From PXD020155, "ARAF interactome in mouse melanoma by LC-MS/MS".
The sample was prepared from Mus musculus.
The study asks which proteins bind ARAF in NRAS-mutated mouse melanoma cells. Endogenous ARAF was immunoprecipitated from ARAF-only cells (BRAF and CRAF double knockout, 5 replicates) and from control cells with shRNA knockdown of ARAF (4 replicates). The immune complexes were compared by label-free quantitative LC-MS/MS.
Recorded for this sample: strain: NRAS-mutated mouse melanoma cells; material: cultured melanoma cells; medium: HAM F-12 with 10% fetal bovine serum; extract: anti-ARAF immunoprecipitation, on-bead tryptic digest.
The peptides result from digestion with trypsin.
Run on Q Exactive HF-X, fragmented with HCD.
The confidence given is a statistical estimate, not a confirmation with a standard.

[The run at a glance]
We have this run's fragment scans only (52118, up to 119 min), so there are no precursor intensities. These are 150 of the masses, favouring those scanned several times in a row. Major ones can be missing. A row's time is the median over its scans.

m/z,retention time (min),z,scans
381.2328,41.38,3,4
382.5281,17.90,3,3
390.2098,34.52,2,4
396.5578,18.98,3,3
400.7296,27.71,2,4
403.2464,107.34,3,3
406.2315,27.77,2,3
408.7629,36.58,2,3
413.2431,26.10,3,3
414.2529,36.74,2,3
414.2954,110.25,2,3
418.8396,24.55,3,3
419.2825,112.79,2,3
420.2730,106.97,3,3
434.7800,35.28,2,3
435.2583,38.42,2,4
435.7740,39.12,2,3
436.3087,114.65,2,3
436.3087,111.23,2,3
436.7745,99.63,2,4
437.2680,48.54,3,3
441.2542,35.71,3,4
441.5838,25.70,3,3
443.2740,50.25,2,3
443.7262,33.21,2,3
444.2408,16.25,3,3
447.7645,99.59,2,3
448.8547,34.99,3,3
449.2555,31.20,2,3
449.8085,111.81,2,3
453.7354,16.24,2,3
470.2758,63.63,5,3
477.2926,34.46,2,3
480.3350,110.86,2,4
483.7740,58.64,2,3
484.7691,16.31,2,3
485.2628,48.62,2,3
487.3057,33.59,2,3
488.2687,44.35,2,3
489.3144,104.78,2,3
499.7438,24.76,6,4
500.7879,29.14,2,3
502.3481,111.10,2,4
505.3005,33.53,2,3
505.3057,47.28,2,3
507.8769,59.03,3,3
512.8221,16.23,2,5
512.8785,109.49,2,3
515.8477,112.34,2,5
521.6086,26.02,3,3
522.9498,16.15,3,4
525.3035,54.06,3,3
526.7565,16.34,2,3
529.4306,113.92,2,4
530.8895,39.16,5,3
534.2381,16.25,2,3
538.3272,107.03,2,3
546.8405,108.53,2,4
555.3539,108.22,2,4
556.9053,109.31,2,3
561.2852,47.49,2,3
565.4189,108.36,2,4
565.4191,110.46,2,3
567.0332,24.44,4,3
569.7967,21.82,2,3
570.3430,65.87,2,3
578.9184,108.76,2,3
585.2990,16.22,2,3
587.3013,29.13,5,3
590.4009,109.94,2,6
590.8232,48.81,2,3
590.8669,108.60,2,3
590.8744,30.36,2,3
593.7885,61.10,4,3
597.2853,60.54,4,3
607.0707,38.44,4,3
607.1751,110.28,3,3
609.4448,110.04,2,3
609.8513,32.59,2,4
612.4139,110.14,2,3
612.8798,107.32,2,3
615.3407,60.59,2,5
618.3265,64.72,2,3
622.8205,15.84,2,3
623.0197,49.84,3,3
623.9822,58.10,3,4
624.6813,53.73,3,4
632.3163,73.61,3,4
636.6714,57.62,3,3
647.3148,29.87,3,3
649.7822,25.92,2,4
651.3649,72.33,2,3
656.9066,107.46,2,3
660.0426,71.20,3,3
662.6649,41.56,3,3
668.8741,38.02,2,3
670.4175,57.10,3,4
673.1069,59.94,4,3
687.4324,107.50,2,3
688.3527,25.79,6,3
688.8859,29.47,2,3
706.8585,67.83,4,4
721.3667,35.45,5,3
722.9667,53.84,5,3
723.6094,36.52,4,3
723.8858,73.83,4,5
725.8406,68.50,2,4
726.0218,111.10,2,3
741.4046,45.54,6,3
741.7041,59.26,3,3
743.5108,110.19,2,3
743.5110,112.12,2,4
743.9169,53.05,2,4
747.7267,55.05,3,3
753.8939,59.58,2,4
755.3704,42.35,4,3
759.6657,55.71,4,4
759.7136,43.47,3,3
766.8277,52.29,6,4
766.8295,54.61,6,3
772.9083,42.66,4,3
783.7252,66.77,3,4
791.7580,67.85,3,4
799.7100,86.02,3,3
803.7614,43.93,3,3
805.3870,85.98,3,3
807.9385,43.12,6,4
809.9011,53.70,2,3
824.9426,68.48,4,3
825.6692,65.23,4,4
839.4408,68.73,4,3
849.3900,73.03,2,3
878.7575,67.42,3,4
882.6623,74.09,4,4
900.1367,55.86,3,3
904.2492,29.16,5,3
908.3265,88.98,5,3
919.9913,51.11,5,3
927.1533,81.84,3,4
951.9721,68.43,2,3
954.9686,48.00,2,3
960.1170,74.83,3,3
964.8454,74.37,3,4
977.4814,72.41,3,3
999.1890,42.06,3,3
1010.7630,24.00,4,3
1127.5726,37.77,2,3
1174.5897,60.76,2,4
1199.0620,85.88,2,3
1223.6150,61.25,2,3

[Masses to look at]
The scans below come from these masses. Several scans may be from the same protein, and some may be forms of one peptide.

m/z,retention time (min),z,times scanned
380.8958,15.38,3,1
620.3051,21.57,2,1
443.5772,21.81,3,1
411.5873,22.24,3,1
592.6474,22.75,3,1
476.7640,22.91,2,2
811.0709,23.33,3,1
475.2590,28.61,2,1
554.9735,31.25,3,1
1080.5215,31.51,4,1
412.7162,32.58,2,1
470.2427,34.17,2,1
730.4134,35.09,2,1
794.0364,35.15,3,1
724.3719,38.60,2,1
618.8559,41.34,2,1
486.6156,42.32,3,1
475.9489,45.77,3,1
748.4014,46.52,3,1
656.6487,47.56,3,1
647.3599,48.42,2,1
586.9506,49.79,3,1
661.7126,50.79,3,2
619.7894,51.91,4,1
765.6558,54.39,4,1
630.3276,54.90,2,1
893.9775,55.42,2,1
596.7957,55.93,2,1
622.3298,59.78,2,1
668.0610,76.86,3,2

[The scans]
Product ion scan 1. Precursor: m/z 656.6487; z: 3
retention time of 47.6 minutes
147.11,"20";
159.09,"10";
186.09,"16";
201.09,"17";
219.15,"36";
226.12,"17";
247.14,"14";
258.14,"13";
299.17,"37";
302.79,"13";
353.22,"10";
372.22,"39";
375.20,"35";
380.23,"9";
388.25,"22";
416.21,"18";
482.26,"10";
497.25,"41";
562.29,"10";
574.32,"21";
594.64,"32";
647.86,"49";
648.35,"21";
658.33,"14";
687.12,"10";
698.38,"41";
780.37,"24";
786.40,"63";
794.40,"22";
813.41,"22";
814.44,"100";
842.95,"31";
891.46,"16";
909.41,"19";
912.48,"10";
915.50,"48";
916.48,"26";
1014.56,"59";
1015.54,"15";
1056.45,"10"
Interpreted peaks:
147.11	y1
159.09	Imm-W
258.14	y2-NH3
372.22	y3
497.25	b4
698.38	y6
780.37	b6
813.41	y7
909.41	b7
912.48	y8
1056.45	b8
Proposed sequence: RNPEPWEM[Oxidation]VDPTQPQK (confidence 0.99)
Source protein: Normal mucosa of esophagus-specific gene 1 protein (Nmes1, Q810Q5)

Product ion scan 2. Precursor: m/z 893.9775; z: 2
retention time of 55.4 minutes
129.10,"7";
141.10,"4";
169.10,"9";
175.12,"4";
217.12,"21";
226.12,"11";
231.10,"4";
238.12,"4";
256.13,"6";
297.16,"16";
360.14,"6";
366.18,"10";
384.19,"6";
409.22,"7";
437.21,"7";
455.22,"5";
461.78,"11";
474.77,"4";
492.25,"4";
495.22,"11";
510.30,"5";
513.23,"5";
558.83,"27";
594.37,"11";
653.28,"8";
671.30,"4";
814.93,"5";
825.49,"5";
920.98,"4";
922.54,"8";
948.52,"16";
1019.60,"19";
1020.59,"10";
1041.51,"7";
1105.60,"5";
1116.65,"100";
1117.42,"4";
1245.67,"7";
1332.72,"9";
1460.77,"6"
Interpreted peaks:
141.10	internal-AP-CO
169.10	internal-AP
175.12	y1
226.12	internal-PAG
238.12	b3-H2O
256.13	b3
297.16	internal-APAG
366.18	b5-H2O
384.19	b5
437.21	b6-H2O
455.22	b6
461.78	y10^2+
510.30	y11^2+
513.23	internal-PAGASE
558.83	y12^2+
653.28	b8-H2O
671.30	b8
814.93	y18^2+
825.49	y9
922.54	y10
1019.60	y11
1041.51	b12-H2O
1116.65	y12
1245.67	y13
1332.72	y14
1460.77	y16
Proposed sequence: SAPAGASEPPPPGGVGLGIR (confidence 0.99)
Source protein: Ankyrin repeat and KH domain containing 1 (Ankhd1, E9PUR0)

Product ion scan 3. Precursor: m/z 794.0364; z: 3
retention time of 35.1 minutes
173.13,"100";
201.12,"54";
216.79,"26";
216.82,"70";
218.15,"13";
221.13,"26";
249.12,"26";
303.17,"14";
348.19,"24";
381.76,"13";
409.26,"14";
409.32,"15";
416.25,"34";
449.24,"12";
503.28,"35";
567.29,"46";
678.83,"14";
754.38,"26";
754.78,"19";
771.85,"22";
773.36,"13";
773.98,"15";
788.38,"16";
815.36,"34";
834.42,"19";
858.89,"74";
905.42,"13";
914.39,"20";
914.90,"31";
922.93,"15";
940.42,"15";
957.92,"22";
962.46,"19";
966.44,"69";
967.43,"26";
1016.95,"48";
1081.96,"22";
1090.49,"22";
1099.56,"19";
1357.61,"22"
Interpreted peaks:
173.13	a2
201.12	b2
218.15	y2
221.13	internal-FT-CO
249.12	internal-FT
348.19	b3
416.25	y4
449.24	b4
503.28	y5
678.83	y13^2+
771.85	y15^2+
815.36	y16^2+
834.42	y8
858.89	y17^2+
914.39	y18-NH3^2+
922.93	y18^2+
957.92	y19-NH3^2+
962.46	y9
966.44	y19^2+
1016.95	y20^2+
1081.96	b21^2+
1090.49	y21^2+
1099.56	y10
Proposed sequence: SLFTSQSSGEGEAHQTTESPTAK (confidence 0.99)
Source protein: Inactive tyrosine-protein kinase PEAK1 (Peak1, Q69Z38)

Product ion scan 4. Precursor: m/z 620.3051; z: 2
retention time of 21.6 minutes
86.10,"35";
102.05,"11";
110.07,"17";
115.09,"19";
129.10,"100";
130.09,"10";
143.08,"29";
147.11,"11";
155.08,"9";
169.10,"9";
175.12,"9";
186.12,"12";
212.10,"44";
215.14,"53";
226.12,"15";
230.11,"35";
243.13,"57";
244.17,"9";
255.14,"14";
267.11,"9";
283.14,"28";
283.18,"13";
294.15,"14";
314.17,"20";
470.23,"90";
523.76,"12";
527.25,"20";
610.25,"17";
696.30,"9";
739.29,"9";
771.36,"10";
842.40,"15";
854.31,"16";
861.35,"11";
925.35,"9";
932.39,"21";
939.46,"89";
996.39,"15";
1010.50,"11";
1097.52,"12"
Interpreted peaks:
102.05	Imm-E
129.10	y1-H2O
130.09	y1-NH3
147.11	y1
212.10	b3-H2O
230.11	b3
283.14	b4-H2O
470.23	y8^2+
527.25	b6
842.40	y7
939.46	y8
1010.50	y9
Proposed sequence: TGAAPEWPGPEK (confidence 0.65); TGAPAEWPGPEK (confidence 0.10)
These differ by one swap of neighbours.

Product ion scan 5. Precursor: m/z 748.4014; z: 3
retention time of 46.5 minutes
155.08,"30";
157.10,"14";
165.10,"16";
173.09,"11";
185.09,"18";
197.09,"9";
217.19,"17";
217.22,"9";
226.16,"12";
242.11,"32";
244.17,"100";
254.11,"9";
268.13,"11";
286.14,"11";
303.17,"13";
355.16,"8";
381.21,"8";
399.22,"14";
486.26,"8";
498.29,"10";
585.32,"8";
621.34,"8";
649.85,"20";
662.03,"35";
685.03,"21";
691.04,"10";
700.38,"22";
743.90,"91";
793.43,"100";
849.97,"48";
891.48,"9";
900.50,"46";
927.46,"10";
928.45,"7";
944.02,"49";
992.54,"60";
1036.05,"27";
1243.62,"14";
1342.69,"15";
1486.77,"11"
Interpreted peaks:
155.08	b2-H2O
157.10	internal-SP-CO
173.09	b2
185.09	internal-SP
226.16	y2-H2O
242.11	b3-H2O
244.17	y2
268.13	internal-TSP-H2O
286.14	internal-TSP
399.22	y8-NH3^2+
498.29	internal-PSTLV
585.32	internal-PSTLVS
621.34	y12^2+
649.85	y13^2+
662.03	y20^3+
691.04	y21^3+
700.38	y14^2+
743.90	y15^2+
793.43	y16^2+
849.97	y17^2+
891.48	y18-H2O^2+
900.50	y18^2+
944.02	y19^2+
992.54	y20^2+
1036.05	y21^2+
1486.77	y15
Proposed sequence: ATSPSTLVSTGPSSRSPATTLPK (confidence 0.99)
Source protein: Microtubule-associated protein 4 (Map4, P27546)

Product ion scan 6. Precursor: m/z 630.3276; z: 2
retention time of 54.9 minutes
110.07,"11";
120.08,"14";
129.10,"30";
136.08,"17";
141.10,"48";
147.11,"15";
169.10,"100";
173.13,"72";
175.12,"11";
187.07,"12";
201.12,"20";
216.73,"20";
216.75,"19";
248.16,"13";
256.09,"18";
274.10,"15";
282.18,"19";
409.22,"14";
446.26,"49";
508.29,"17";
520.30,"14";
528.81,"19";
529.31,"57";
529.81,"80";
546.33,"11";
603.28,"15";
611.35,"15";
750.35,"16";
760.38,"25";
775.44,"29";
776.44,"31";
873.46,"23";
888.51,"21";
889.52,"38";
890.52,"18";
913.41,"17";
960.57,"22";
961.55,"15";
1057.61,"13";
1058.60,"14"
Interpreted peaks:
129.10	y1-H2O
147.11	y1
187.07	b2
256.09	b3-H2O
274.10	b3
446.26	y4
760.38	y7
873.46	y8
Proposed sequence: DASLIEANGELK (confidence 0.99)
Source protein: Transcription factor Dp-1 (Tfdp1, Q08639)

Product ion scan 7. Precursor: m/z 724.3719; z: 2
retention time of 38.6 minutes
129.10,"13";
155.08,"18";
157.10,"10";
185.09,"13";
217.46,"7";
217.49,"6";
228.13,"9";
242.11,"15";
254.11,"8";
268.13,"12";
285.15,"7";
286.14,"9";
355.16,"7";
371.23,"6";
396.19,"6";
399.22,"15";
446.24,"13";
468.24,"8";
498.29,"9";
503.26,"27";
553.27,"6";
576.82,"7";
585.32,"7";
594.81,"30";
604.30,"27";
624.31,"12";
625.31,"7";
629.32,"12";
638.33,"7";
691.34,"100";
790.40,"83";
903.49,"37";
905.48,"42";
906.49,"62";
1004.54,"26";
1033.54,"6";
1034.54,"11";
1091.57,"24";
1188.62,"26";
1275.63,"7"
Relative to scan 5, this peptide measures about 795.45 Da lighter. Moved by the same mass, divided by the ion's charge: scan 5's y15 to 691.34 (y7 here), y20^2+ to 594.81 (y12^2+ here), y21^2+ to 638.33 (y13^2+ here).
Interpreted peaks:
155.08	b2-H2O
157.10	internal-SP-CO
185.09	internal-SP
242.11	b3-H2O
399.22	internal-PSTL
446.24	y4
498.29	internal-PSTLV
503.26	y5
585.32	internal-PSTLVS
594.81	y12^2+
604.30	y6
629.32	y13-H2O^2+
638.33	y13^2+
691.34	y7
790.40	y8
903.49	y9
1004.54	y10
1091.57	y11
1188.62	y12
Proposed sequence: ATSPSTLVSTGPSSR (confidence 0.99)
Source protein: Microtubule-associated protein 4 (Map4, P27546)

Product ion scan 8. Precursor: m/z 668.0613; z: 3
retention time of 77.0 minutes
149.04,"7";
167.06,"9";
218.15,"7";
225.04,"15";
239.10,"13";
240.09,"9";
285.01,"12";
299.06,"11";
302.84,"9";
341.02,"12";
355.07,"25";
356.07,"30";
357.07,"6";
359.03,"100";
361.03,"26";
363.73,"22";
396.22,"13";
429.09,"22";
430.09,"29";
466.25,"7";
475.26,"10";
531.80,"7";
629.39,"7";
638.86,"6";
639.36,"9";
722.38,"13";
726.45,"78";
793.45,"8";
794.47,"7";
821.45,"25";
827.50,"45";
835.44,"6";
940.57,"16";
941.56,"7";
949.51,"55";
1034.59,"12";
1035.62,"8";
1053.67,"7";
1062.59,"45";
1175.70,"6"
Interpreted peaks:
218.15	y2
363.73	y7^2+
396.22	internal-PANL
466.25	b8-H2O^2+
475.26	b8^2+
531.80	b9^2+
629.39	y6
638.86	b11^2+
639.36	b11^2+ isotope
722.38	b6
726.45	y7
821.45	b7
827.50	y8
940.57	y9
949.51	b8
1053.67	y10
1062.59	b9
1175.70	b10
Proposed sequence: TTLRYSVQLLTPANLLAK (confidence 0.90)
Source protein: RuvB-like 1 (Ruvbl1, P60122)

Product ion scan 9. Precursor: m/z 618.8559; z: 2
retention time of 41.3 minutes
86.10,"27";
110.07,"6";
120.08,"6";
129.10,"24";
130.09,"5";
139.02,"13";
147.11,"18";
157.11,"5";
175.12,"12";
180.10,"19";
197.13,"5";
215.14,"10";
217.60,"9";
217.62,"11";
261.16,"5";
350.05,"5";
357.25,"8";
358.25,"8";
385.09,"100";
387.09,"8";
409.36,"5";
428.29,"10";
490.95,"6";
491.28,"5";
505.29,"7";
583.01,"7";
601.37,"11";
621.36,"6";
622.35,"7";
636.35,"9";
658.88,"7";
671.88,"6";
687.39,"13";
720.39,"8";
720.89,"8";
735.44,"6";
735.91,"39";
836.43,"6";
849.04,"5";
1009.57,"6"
Interpreted peaks:
86.10	Imm-L/I
157.11	y1-H2O
175.12	y1
261.16	b5^2+
505.29	y9^2+
601.37	y5
636.35	b6
836.43	b8
1009.57	y9
Proposed sequence: RAPPVDAEILR (confidence 0.99)
Source protein: PAN2-PAN3 deadenylation complex catalytic subunit Pan2 (Pan2, Q8BGF7)

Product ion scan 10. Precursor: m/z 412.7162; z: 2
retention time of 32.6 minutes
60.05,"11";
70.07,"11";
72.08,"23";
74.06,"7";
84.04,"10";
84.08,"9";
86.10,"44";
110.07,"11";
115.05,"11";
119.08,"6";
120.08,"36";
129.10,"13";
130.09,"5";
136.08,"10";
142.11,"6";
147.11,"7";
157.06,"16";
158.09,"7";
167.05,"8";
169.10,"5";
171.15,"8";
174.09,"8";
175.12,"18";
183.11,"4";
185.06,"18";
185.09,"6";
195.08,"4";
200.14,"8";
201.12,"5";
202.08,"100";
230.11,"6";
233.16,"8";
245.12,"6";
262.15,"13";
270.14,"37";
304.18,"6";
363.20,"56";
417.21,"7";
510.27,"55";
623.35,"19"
Interpreted peaks:
60.05	a1
74.06	Imm-T
86.10	Imm-L/I
120.08	Imm-F
158.09	y1-NH3
174.09	a2
175.12	y1
185.06	b2-NH3
202.08	b2
245.12	y2-NH3
262.15	y2
363.20	y3
510.27	y4
623.35	y5
Proposed sequence: SNLFTSR (confidence 0.50); SNIFTSR (confidence 0.50)
The sequence fits with Ile and with Leu.
Source protein: Arf-GAP with GTPase, ANK repeat and PH domain-containing protein 3 (Agap3, Q8VHH5) (or a close relative)

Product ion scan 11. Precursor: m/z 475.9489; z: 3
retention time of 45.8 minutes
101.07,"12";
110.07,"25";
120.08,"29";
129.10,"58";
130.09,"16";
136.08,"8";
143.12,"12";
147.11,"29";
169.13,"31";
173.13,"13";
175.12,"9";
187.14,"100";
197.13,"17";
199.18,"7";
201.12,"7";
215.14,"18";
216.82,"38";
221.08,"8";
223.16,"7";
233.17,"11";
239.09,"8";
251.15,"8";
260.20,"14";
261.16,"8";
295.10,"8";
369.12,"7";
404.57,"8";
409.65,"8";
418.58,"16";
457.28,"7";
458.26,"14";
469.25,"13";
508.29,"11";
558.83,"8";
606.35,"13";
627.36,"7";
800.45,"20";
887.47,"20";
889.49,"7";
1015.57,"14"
Interpreted peaks:
129.10	y1-H2O
130.09	y1-NH3
147.11	y1
173.13	internal-LS-CO
187.14	a2
197.13	b2-H2O
201.12	internal-LS
215.14	b2
260.20	y2
404.57	y11^3+
458.26	y4-H2O
508.29	y9^2+
606.35	y11^2+
800.45	y7
887.47	y8
1015.57	y9
Proposed sequence: TIPVKSPNLSEIK (confidence 0.99)
Source protein: Inactive tyrosine-protein kinase PEAK1 (Peak1, Q69Z38)

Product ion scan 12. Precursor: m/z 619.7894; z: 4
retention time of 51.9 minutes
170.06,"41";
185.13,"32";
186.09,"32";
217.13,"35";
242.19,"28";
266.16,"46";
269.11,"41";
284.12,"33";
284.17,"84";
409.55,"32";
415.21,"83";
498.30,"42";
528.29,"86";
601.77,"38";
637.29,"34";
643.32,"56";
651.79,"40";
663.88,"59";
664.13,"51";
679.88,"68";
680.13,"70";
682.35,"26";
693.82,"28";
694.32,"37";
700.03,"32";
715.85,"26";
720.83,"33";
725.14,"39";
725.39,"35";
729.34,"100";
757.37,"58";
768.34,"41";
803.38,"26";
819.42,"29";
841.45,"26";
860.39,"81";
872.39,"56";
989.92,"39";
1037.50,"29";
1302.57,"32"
Interpreted peaks:
185.13	b2
186.09	internal-GQ
242.19	internal-LK
266.16	y2-H2O
269.11	internal-MH
284.12	internal-PDA
284.17	y2
415.21	y3
498.30	b5
528.29	y4
643.32	y5
651.79	y11^2+
693.82	b12^2+
694.32	b12^2+ isotope
720.83	b13-NH3^2+
729.34	b13^2+
757.37	y6
860.39	b15^2+
872.39	y7
989.92	y16^2+
1037.50	b9
1302.57	y11
Proposed sequence: ALKGQYNFDHPDAFDNDLMHK (confidence 0.99)
Source protein: Uridine-cytidine kinase 1 (Uck1, P52623)

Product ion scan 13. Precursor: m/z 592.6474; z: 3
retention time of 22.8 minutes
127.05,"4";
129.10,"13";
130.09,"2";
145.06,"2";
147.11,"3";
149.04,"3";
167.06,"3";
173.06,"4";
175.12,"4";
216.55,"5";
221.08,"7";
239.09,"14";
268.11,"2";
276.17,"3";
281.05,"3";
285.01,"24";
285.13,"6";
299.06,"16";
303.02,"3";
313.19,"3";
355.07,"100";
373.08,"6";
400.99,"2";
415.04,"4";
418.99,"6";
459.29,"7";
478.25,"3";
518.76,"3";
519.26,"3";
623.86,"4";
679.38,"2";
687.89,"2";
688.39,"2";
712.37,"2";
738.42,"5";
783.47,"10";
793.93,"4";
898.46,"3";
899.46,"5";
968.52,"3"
Interpreted peaks:
129.10	y1-H2O
130.09	y1-NH3
145.06	a2
147.11	y1
173.06	b2
459.29	y4
623.86	y11^2+
679.38	y12-NH3^2+
687.89	y12^2+
688.39	y12^2+ isotope
738.42	y13^2+
783.47	y7
793.93	y14-NH3^2+
Proposed sequence: GDQTQSTFKPVQPSKK (confidence 0.90)
Source protein: E3 ubiquitin/ISG15 ligase TRIM25 (Trim25, Q61510)

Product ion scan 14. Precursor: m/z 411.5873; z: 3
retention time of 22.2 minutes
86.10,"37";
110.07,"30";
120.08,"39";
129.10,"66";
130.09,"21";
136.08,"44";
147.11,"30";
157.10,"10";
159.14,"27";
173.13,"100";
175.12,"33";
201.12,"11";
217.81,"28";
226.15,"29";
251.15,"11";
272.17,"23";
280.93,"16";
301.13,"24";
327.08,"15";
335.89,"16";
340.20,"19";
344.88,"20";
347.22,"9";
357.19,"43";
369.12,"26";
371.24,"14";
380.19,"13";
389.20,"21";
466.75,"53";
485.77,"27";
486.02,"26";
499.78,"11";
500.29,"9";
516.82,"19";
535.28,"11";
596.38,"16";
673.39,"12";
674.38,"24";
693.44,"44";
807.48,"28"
Interpreted peaks:
86.10	Imm-L/I
129.10	y1-H2O
130.09	y1-NH3
147.11	y1
173.13	a2
201.12	b2
226.15	y2-H2O
340.20	internal-PKN
344.88	y9^3+
347.22	y6^2+
516.82	y9^2+
596.38	y5
693.44	y6
807.48	y7
Proposed sequence: SIPKNPPVRPK (confidence 0.99)
Source protein: Inactive tyrosine-protein kinase PEAK1 (Peak1, Q69Z38)

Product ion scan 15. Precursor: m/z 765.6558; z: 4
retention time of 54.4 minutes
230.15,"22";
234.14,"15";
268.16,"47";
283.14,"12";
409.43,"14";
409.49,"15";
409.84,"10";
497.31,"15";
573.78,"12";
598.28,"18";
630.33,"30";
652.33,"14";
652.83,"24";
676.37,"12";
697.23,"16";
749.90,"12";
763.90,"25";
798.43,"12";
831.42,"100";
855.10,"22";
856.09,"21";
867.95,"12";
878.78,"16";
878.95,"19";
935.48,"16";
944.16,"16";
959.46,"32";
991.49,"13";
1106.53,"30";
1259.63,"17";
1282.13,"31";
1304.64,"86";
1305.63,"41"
Interpreted peaks:
230.15	b2
234.14	y2
268.16	internal-PVA
497.31	b5
598.28	internal-PGQSLD
652.33	b13^2+
652.83	y13^2+
831.42	y8
855.10	y25^3+
878.78	y26^3+
878.95	y17^2+
944.16	y28^3+
959.46	y10
1106.53	y11
1282.13	y25^2+
1304.64	y13
Proposed sequence: KTPVAPGPPSHFSPNKLPTFGAPGQSLDSK (confidence 0.90)
Source protein: E3 ubiquitin/ISG15 ligase TRIM25 (Trim25, Q61510)

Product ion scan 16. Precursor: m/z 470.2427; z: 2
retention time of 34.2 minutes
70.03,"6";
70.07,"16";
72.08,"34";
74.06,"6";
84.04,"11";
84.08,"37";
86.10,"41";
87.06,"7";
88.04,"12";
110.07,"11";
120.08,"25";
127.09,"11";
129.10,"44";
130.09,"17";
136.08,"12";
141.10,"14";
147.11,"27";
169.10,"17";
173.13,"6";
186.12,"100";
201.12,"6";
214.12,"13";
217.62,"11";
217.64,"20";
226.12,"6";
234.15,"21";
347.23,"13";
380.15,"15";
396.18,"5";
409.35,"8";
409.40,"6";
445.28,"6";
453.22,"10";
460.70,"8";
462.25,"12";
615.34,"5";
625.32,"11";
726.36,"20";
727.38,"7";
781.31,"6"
Interpreted peaks:
72.08	Imm-V
74.06	Imm-T
84.08	Imm-K-NH3
86.10	Imm-L/I
87.06	a1
88.04	Imm-D
129.10	y1-H2O
130.09	y1-NH3
136.08	Imm-Y
147.11	y1
173.13	internal-VT-CO
186.12	a2
201.12	internal-VT
214.12	b2
234.15	y2
347.23	y3
380.15	internal-TYD
462.25	y4
625.32	y5
726.36	y6
Proposed sequence: NVTYDLSK (confidence 0.99)
Source protein: Zinc finger CCHC domain-containing protein 8 (Zcchc8, Q9CYA6)

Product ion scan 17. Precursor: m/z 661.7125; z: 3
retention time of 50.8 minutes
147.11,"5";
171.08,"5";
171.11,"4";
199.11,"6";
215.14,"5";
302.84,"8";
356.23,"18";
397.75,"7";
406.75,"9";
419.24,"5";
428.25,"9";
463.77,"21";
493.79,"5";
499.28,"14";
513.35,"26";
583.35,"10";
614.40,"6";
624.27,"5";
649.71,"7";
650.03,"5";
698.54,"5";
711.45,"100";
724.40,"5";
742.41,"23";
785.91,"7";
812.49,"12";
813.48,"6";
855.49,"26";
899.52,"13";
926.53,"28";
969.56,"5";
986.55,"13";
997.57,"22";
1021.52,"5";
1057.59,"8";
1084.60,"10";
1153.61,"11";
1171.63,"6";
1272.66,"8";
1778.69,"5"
Interpreted peaks:
147.11	y1
171.11	internal-TP-CO
199.11	internal-TP
215.14	a2
356.23	y6^2+
397.75	y7-H2O^2+
406.75	y7^2+
419.24	b7-H2O^2+
428.25	b7^2+
463.77	b8^2+
493.79	y9^2+
499.28	b9^2+
513.35	y4
614.40	y5
711.45	y6
724.40	b6-H2O
742.41	b6
812.49	y7
855.49	b7
899.52	y8
926.53	b8
969.56	a9
986.55	y9
997.57	b9
1057.59	y10
1084.60	b10
1153.61	b11-H2O
1171.63	b11
1272.66	b12
Proposed sequence: ELRIETIAASSTPTPIRK (confidence 0.99)
Source protein: Arf-GAP with GTPase, ANK repeat and PH domain-containing protein 3 (Agap3, Q8VHH5)

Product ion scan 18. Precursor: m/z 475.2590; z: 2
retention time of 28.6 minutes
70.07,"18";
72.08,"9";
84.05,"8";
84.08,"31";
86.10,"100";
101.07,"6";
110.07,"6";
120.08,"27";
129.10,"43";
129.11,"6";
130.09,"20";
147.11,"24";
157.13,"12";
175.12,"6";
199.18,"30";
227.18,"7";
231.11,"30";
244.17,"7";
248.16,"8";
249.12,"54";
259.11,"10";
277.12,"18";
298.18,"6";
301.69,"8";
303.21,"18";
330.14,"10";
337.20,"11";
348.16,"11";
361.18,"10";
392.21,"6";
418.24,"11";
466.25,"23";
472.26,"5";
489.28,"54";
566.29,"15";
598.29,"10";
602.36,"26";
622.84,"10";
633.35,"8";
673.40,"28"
Interpreted peaks:
84.05	Imm-E-H2O
84.08	Imm-K-NH3
86.10	Imm-L/I
120.08	Imm-F
129.10	y1-H2O
129.11	Imm-R
130.09	y1-NH3
147.11	y1
249.12	a2
259.11	b2-H2O
277.12	b2
301.69	y5^2+
303.21	y2
330.14	b3-H2O
337.20	y6^2+
348.16	b3
418.24	y3
466.25	parent-H2O^2+
472.26	y4-NH3
489.28	y4
602.36	y5
673.40	y6
Proposed sequence: EFALADRK (confidence 0.99)
Source protein: PAN2-PAN3 deadenylation complex catalytic subunit Pan2 (Pan2, Q8BGF7)

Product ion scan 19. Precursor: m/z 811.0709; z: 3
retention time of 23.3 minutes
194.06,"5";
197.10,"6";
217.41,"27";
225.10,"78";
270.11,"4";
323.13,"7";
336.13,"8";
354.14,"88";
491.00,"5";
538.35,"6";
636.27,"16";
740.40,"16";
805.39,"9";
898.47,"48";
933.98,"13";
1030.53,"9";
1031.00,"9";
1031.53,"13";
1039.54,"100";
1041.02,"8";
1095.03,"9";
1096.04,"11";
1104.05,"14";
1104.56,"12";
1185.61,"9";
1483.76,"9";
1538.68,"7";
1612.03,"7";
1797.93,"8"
Interpreted peaks:
197.10	a2
225.10	b2
336.13	b3-H2O
354.14	b3
636.27	b6
740.40	y7
805.39	parent-NH3^3+
898.47	y18^2+
933.98	y19^2+
1030.53	y21-H2O^2+
1031.00	y21-NH3^2+
1039.54	y21^2+
1095.03	y22-H2O^2+
1104.05	y22^2+
1185.61	y11
1483.76	y14
Proposed sequence: SHEPNAPGSAGIQTSEKPREGPGK (confidence 0.90)
Source protein: Mitotic deacetylase associated SANT domain protein (Mideas, E9Q2I4)

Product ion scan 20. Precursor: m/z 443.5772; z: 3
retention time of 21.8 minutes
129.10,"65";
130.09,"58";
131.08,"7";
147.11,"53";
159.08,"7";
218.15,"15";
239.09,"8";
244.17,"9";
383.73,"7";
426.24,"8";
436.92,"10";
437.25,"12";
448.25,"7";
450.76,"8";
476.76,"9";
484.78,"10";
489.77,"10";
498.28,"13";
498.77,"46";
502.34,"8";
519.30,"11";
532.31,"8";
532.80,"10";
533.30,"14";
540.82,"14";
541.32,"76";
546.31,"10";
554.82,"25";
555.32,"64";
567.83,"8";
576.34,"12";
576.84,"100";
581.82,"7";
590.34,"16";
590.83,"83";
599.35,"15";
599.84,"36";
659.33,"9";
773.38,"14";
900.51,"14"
Interpreted peaks:
129.10	y1-H2O
130.09	y1-NH3
131.08	a2
147.11	y1
159.08	b2
218.15	y2
450.76	y9^2+
502.34	y5
900.51	y9
Proposed sequence: ASAAQPDSVGVKAK (confidence 0.90)
Source protein: E3 ubiquitin/ISG15 ligase TRIM25 (Trim25, Q61510)

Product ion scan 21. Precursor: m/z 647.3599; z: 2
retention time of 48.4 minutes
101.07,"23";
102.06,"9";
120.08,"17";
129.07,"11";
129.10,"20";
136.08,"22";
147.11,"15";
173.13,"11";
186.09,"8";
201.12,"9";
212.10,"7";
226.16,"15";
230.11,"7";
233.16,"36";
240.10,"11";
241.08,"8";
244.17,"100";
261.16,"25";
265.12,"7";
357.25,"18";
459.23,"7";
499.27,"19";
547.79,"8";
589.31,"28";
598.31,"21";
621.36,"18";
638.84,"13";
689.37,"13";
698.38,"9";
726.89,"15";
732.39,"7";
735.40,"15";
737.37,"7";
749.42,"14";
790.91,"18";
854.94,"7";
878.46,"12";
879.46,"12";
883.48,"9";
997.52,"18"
Interpreted peaks:
102.06	Imm-E
120.08	Imm-F
129.10	y1-H2O
147.11	y1
173.13	a2
201.12	b2
638.84	parent-NH3^2+
879.46	y7
Proposed sequence: SLTLSFVNERK (confidence 0.90)
Source protein: Leucine zipper protein 1 (Luzp1, Q8R4U7)
Looks chimeric with: IFLSERHNPTVTGQQEQTYLPK, 4+, precursor 647.34. Ions: y2 244.17, b2 261.16, y3 357.25, y5 621.36, y6 749.42, y7 878.46, b7 883.48, b8 997.52

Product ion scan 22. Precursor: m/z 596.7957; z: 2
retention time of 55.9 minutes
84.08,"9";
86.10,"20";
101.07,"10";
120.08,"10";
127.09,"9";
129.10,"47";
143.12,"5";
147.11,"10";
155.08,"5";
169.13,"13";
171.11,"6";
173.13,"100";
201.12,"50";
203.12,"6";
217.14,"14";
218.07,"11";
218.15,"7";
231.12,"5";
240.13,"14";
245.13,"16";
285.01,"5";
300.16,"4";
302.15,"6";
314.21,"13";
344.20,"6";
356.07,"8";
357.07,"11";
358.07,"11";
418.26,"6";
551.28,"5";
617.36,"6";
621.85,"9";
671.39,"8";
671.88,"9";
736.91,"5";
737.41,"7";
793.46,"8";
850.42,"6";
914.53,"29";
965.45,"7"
Interpreted peaks:
84.08	Imm-K-NH3
86.10	Imm-L/I
101.07	a2
120.08	Imm-F
129.10	y1-H2O
147.11	y1
551.28	y5
850.42	y8
965.45	y9
Proposed sequence: GAVDDAIAFGEK (confidence 0.90)
Source protein: Inactive tyrosine-protein kinase PEAK1 (Peak1, Q69Z38)
Looks chimeric with: TVLMVAEKPSLAQSIAK, 3+, precursor 596.01. Ions: b2 201.12, y2 218.15, b3 314.21, y4 418.26, y6 617.36, y9 914.53

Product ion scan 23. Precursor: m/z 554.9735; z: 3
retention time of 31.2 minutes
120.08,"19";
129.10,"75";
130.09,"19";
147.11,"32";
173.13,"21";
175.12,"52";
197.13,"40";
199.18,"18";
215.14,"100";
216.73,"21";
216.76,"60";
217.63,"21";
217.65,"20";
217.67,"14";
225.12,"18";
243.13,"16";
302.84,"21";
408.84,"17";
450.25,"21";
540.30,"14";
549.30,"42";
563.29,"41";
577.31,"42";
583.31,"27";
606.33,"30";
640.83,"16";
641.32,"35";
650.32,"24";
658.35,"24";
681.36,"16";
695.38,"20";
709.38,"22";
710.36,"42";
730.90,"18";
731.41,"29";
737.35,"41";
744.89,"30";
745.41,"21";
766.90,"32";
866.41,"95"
Interpreted peaks:
120.08	Imm-F
175.12	y1
199.18	a2
450.25	y4
549.30	parent-NH3^3+
583.31	y12^2+
606.33	y6
640.83	y13^2+
709.38	b14^2+
710.36	y14-NH3^2+
744.89	b15^2+
745.41	y7-NH3
766.90	y15-NH3^2+
Proposed sequence: ILRDTSGASRGVGFAR (confidence 0.90)
Source protein: RNA-binding motif, single-stranded-interacting protein 2 (Rbms2, Q8VC70)

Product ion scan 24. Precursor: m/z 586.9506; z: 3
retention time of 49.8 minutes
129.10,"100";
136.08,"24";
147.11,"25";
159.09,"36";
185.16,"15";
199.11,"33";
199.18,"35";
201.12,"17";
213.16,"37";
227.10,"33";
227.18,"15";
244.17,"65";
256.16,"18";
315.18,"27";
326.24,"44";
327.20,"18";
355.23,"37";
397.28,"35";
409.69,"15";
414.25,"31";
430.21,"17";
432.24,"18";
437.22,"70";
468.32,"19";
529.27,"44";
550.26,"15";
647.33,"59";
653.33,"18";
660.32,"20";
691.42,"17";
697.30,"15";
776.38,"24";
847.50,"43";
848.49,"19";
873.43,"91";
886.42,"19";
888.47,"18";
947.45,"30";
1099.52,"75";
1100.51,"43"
Interpreted peaks:
129.10	y1-H2O
147.11	y1
159.09	Imm-W
244.17	y2
414.25	internal-WKV
432.24	y4
437.22	y8^2+
529.27	internal-DWKV
550.26	y10^2+
647.33	y6
660.32	b5
776.38	y7
873.43	y8
886.42	b7
1099.52	y10
Proposed sequence: MDWKVPEPESQTSPK (confidence 0.99)
Source protein: PAN2-PAN3 deadenylation complex catalytic subunit Pan2 (Pan2, Q8BGF7)

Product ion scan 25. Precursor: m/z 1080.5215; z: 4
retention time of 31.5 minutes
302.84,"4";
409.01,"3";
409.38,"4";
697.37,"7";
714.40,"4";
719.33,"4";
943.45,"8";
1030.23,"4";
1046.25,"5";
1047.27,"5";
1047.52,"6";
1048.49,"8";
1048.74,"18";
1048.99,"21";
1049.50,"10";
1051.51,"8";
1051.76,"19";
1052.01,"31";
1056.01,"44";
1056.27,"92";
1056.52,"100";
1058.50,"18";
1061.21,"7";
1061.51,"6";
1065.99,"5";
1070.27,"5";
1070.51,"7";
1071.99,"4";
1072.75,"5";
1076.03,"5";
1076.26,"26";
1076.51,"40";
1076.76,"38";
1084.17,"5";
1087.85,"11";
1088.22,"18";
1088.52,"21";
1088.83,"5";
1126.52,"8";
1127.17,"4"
Interpreted peaks: none made
Proposed sequence: unidentified

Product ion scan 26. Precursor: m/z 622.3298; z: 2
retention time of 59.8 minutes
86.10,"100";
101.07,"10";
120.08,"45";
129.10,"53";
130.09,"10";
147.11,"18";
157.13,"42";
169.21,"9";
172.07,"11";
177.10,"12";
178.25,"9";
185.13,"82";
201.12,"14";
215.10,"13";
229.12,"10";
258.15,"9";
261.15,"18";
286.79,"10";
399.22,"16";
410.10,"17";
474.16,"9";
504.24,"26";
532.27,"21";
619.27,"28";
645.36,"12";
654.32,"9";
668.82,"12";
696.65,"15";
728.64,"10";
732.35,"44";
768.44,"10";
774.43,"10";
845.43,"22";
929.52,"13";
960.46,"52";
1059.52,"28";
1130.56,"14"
Interpreted peaks:
86.10	Imm-L/I
129.10	y1-H2O
130.09	y1-NH3
147.11	y1
157.13	a2
185.13	b2
201.12	internal-DI-CO
215.10	internal-VD
229.12	internal-DI
261.15	y2
399.22	b4
504.24	y4
619.27	y5
732.35	y6
845.43	y7
960.46	y8
1059.52	y9
1130.56	y10
Proposed sequence: LAVDILDNENK (confidence 0.99)
Source protein: Interferon-induced, double-stranded RNA-activated protein kinase (Eif2ak2, Q03963)

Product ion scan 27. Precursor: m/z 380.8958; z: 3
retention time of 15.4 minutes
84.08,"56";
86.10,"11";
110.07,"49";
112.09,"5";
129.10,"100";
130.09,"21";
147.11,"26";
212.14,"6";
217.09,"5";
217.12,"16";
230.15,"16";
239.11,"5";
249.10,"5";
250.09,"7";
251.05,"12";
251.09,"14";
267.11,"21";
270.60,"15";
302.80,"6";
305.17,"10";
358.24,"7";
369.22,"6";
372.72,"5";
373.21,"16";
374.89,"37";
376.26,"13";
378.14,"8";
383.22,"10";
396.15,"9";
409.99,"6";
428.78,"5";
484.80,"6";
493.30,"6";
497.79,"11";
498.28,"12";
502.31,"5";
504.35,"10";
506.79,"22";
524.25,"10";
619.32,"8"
Interpreted peaks:
84.08	Imm-K-NH3
110.07	Imm-H
129.10	y1-H2O
130.09	y1-NH3
147.11	y1
239.11	a2
249.10	b2-H2O
267.11	b2
358.24	y3-H2O
374.89	parent-H2O^3+
376.26	y3
383.22	b7^2+
428.78	y8-H2O^2+
493.30	y9-H2O^2+
497.79	b9^2+
498.28	b9^2+ isotope
502.31	y9^2+
Proposed sequence: HETAKVVTKK (confidence 0.90)
Source protein: Gag-Pol polyprotein (gag-pro-pol, G4V4Z1)

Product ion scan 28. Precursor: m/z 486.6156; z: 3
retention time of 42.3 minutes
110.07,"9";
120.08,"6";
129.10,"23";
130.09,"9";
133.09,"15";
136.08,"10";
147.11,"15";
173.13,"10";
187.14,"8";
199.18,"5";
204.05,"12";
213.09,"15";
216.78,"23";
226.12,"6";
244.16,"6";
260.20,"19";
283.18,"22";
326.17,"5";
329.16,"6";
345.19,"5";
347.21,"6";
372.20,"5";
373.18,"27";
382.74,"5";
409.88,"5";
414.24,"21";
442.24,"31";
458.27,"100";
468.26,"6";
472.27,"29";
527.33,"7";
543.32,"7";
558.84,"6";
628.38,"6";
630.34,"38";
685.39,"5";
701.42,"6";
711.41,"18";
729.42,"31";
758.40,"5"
Interpreted peaks:
129.10	y1-H2O
130.09	y1-NH3
147.11	y1
213.09	internal-PD
260.20	y2
326.17	internal-PDL
458.27	b9^2+
472.27	y4
527.33	b5
543.32	y5
628.38	b6
630.34	y6
711.41	b7-H2O
729.42	b7
Proposed sequence: VSRLATTVSAPDLK (confidence 0.99)
Source protein: Microtubule-associated protein 4 (Map4, P27546)

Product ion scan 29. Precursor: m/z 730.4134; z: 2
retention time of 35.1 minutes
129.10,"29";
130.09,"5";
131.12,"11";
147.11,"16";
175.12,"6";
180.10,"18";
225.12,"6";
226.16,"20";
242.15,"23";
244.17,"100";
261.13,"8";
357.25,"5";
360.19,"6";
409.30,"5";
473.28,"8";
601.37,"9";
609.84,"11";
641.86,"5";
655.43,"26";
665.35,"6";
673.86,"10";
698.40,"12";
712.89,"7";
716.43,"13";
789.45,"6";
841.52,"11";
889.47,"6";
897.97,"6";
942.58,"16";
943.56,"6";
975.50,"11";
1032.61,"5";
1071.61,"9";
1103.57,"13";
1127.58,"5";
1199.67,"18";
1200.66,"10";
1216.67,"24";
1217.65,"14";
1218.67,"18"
Interpreted peaks:
129.10	y1-H2O
130.09	y1-NH3
147.11	y1
225.12	b2-NH3
226.16	y2-H2O
242.15	b2
244.17	y2
357.25	y3
360.19	internal-PVY
473.28	internal-PVYI
609.84	y11^2+
665.35	y12-NH3^2+
673.86	y12^2+
716.43	y6
1032.61	y9
1103.57	b10
1200.66	y11-H2O
1216.67	b11
1218.67	y11
Proposed sequence: LQGESTKPVYIPK (confidence 0.99)
Source protein: E3 ubiquitin/ISG15 ligase TRIM25 (Trim25, Q61510)

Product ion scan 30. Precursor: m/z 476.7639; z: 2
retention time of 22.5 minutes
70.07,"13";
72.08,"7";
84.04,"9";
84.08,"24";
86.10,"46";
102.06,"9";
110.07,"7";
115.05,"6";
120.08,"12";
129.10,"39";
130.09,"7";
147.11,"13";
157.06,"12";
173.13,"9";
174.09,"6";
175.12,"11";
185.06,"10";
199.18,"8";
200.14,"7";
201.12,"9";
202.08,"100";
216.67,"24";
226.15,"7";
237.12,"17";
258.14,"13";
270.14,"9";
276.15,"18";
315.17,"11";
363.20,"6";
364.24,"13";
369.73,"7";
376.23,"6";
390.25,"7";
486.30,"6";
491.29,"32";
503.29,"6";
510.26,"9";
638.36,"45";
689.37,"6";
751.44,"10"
Interpreted peaks:
84.08	Imm-K-NH3
86.10	Imm-L/I
120.08	Imm-F
129.10	y1-H2O
130.09	y1-NH3
147.11	y1
174.09	a2
185.06	b2-NH3
202.08	b2
315.17	b3
376.23	y6^2+
390.25	y3
491.29	y4
638.36	y5
Proposed sequence: SNLFTSRK (confidence 0.50); SNIFTSRK (confidence 0.50)
The sequence fits with Ile and with Leu.
Source protein: Arf-GAP with GTPase, ANK repeat and PH domain-containing protein 3 (Agap3, Q8VHH5) (or a close relative)

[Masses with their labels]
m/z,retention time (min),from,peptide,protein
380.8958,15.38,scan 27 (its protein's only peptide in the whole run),HETAKVVTKK,gag-pro-pol (rests on one peptide)
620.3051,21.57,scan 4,TGAAPEWPGPEK (uncertain),-
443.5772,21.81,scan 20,ASAAQPDSVGVKAK,Trim25
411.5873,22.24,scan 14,SIPKNPPVRPK,Peak1
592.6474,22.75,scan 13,GDQTQSTFKPVQPSKK,Trim25
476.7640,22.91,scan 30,SNLFTSRK (I or L uncertain),Agap3 (or a close relative)
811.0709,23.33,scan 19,SHEPNAPGSAGIQTSEKPREGPGK,Mideas
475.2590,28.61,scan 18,EFALADRK,Pan2
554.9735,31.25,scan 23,ILRDTSGASRGVGFAR,Rbms2
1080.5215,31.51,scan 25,unassigned,-
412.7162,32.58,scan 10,SNLFTSR (I or L uncertain),Agap3 (or a close relative)
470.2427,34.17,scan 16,NVTYDLSK,Zcchc8
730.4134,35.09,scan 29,LQGESTKPVYIPK,Trim25
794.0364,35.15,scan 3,SLFTSQSSGEGEAHQTTESPTAK,Peak1
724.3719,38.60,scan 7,ATSPSTLVSTGPSSR,Map4
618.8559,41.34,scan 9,RAPPVDAEILR,Pan2
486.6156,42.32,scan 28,VSRLATTVSAPDLK,Map4
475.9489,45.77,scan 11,TIPVKSPNLSEIK,Peak1
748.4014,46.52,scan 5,ATSPSTLVSTGPSSRSPATTLPK,Map4
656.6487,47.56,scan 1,RNPEPWEM[Oxidation]VDPTQPQK,Nmes1
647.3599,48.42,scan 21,SLTLSFVNERK,Luzp1
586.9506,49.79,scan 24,MDWKVPEPESQTSPK,Pan2
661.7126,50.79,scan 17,ELRIETIAASSTPTPIRK,Agap3
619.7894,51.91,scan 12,ALKGQYNFDHPDAFDNDLMHK,Uck1
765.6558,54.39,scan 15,KTPVAPGPPSHFSPNKLPTFGAPGQSLDSK,Trim25
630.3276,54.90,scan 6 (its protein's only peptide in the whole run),DASLIEANGELK,Tfdp1 (rests on one peptide)
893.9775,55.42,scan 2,SAPAGASEPPPPGGVGLGIR,Ankhd1
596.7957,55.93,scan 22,GAVDDAIAFGEK,Peak1
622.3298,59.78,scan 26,LAVDILDNENK,Eif2ak2
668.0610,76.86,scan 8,TTLRYSVQLLTPANLLAK,Ruvbl1

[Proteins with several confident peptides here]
- Scans 3, 11, 14 and 22: 4 peptides of Inactive tyrosine-protein kinase PEAK1 (Peak1, Q69Z38). These scans cover residues 579-591, 807-840 and 1118-1129 of its 1735 residues.
- Scans 5, 7 and 28: 3 peptides of Microtubule-associated protein 4 (Map4, P27546). These scans cover residues 783-805 and 893-906 of its 1125 residues.
- Scans 9, 18 and 24: 3 peptides of PAN2-PAN3 deadenylation complex catalytic subunit Pan2 (Pan2, Q8BGF7). These scans cover residues 422-432, 773-780 and 1176-1190 of its 1200 residues.
- Scans 10, 17 and 30: 3 peptides of Arf-GAP with GTPase, ANK repeat and PH domain-containing protein 3 (Agap3, Q8VHH5). These scans cover residues 348-365 and 371-378 of its 910 residues. 2 of the peptides could also come from a close relative.
- Scans 13, 15, 20 and 29: 4 peptides of E3 ubiquitin/ISG15 ligase TRIM25 (Trim25, Q61510). These scans cover residues 313-325, 368-383, 392-421 and 431-444 of its 634 residues.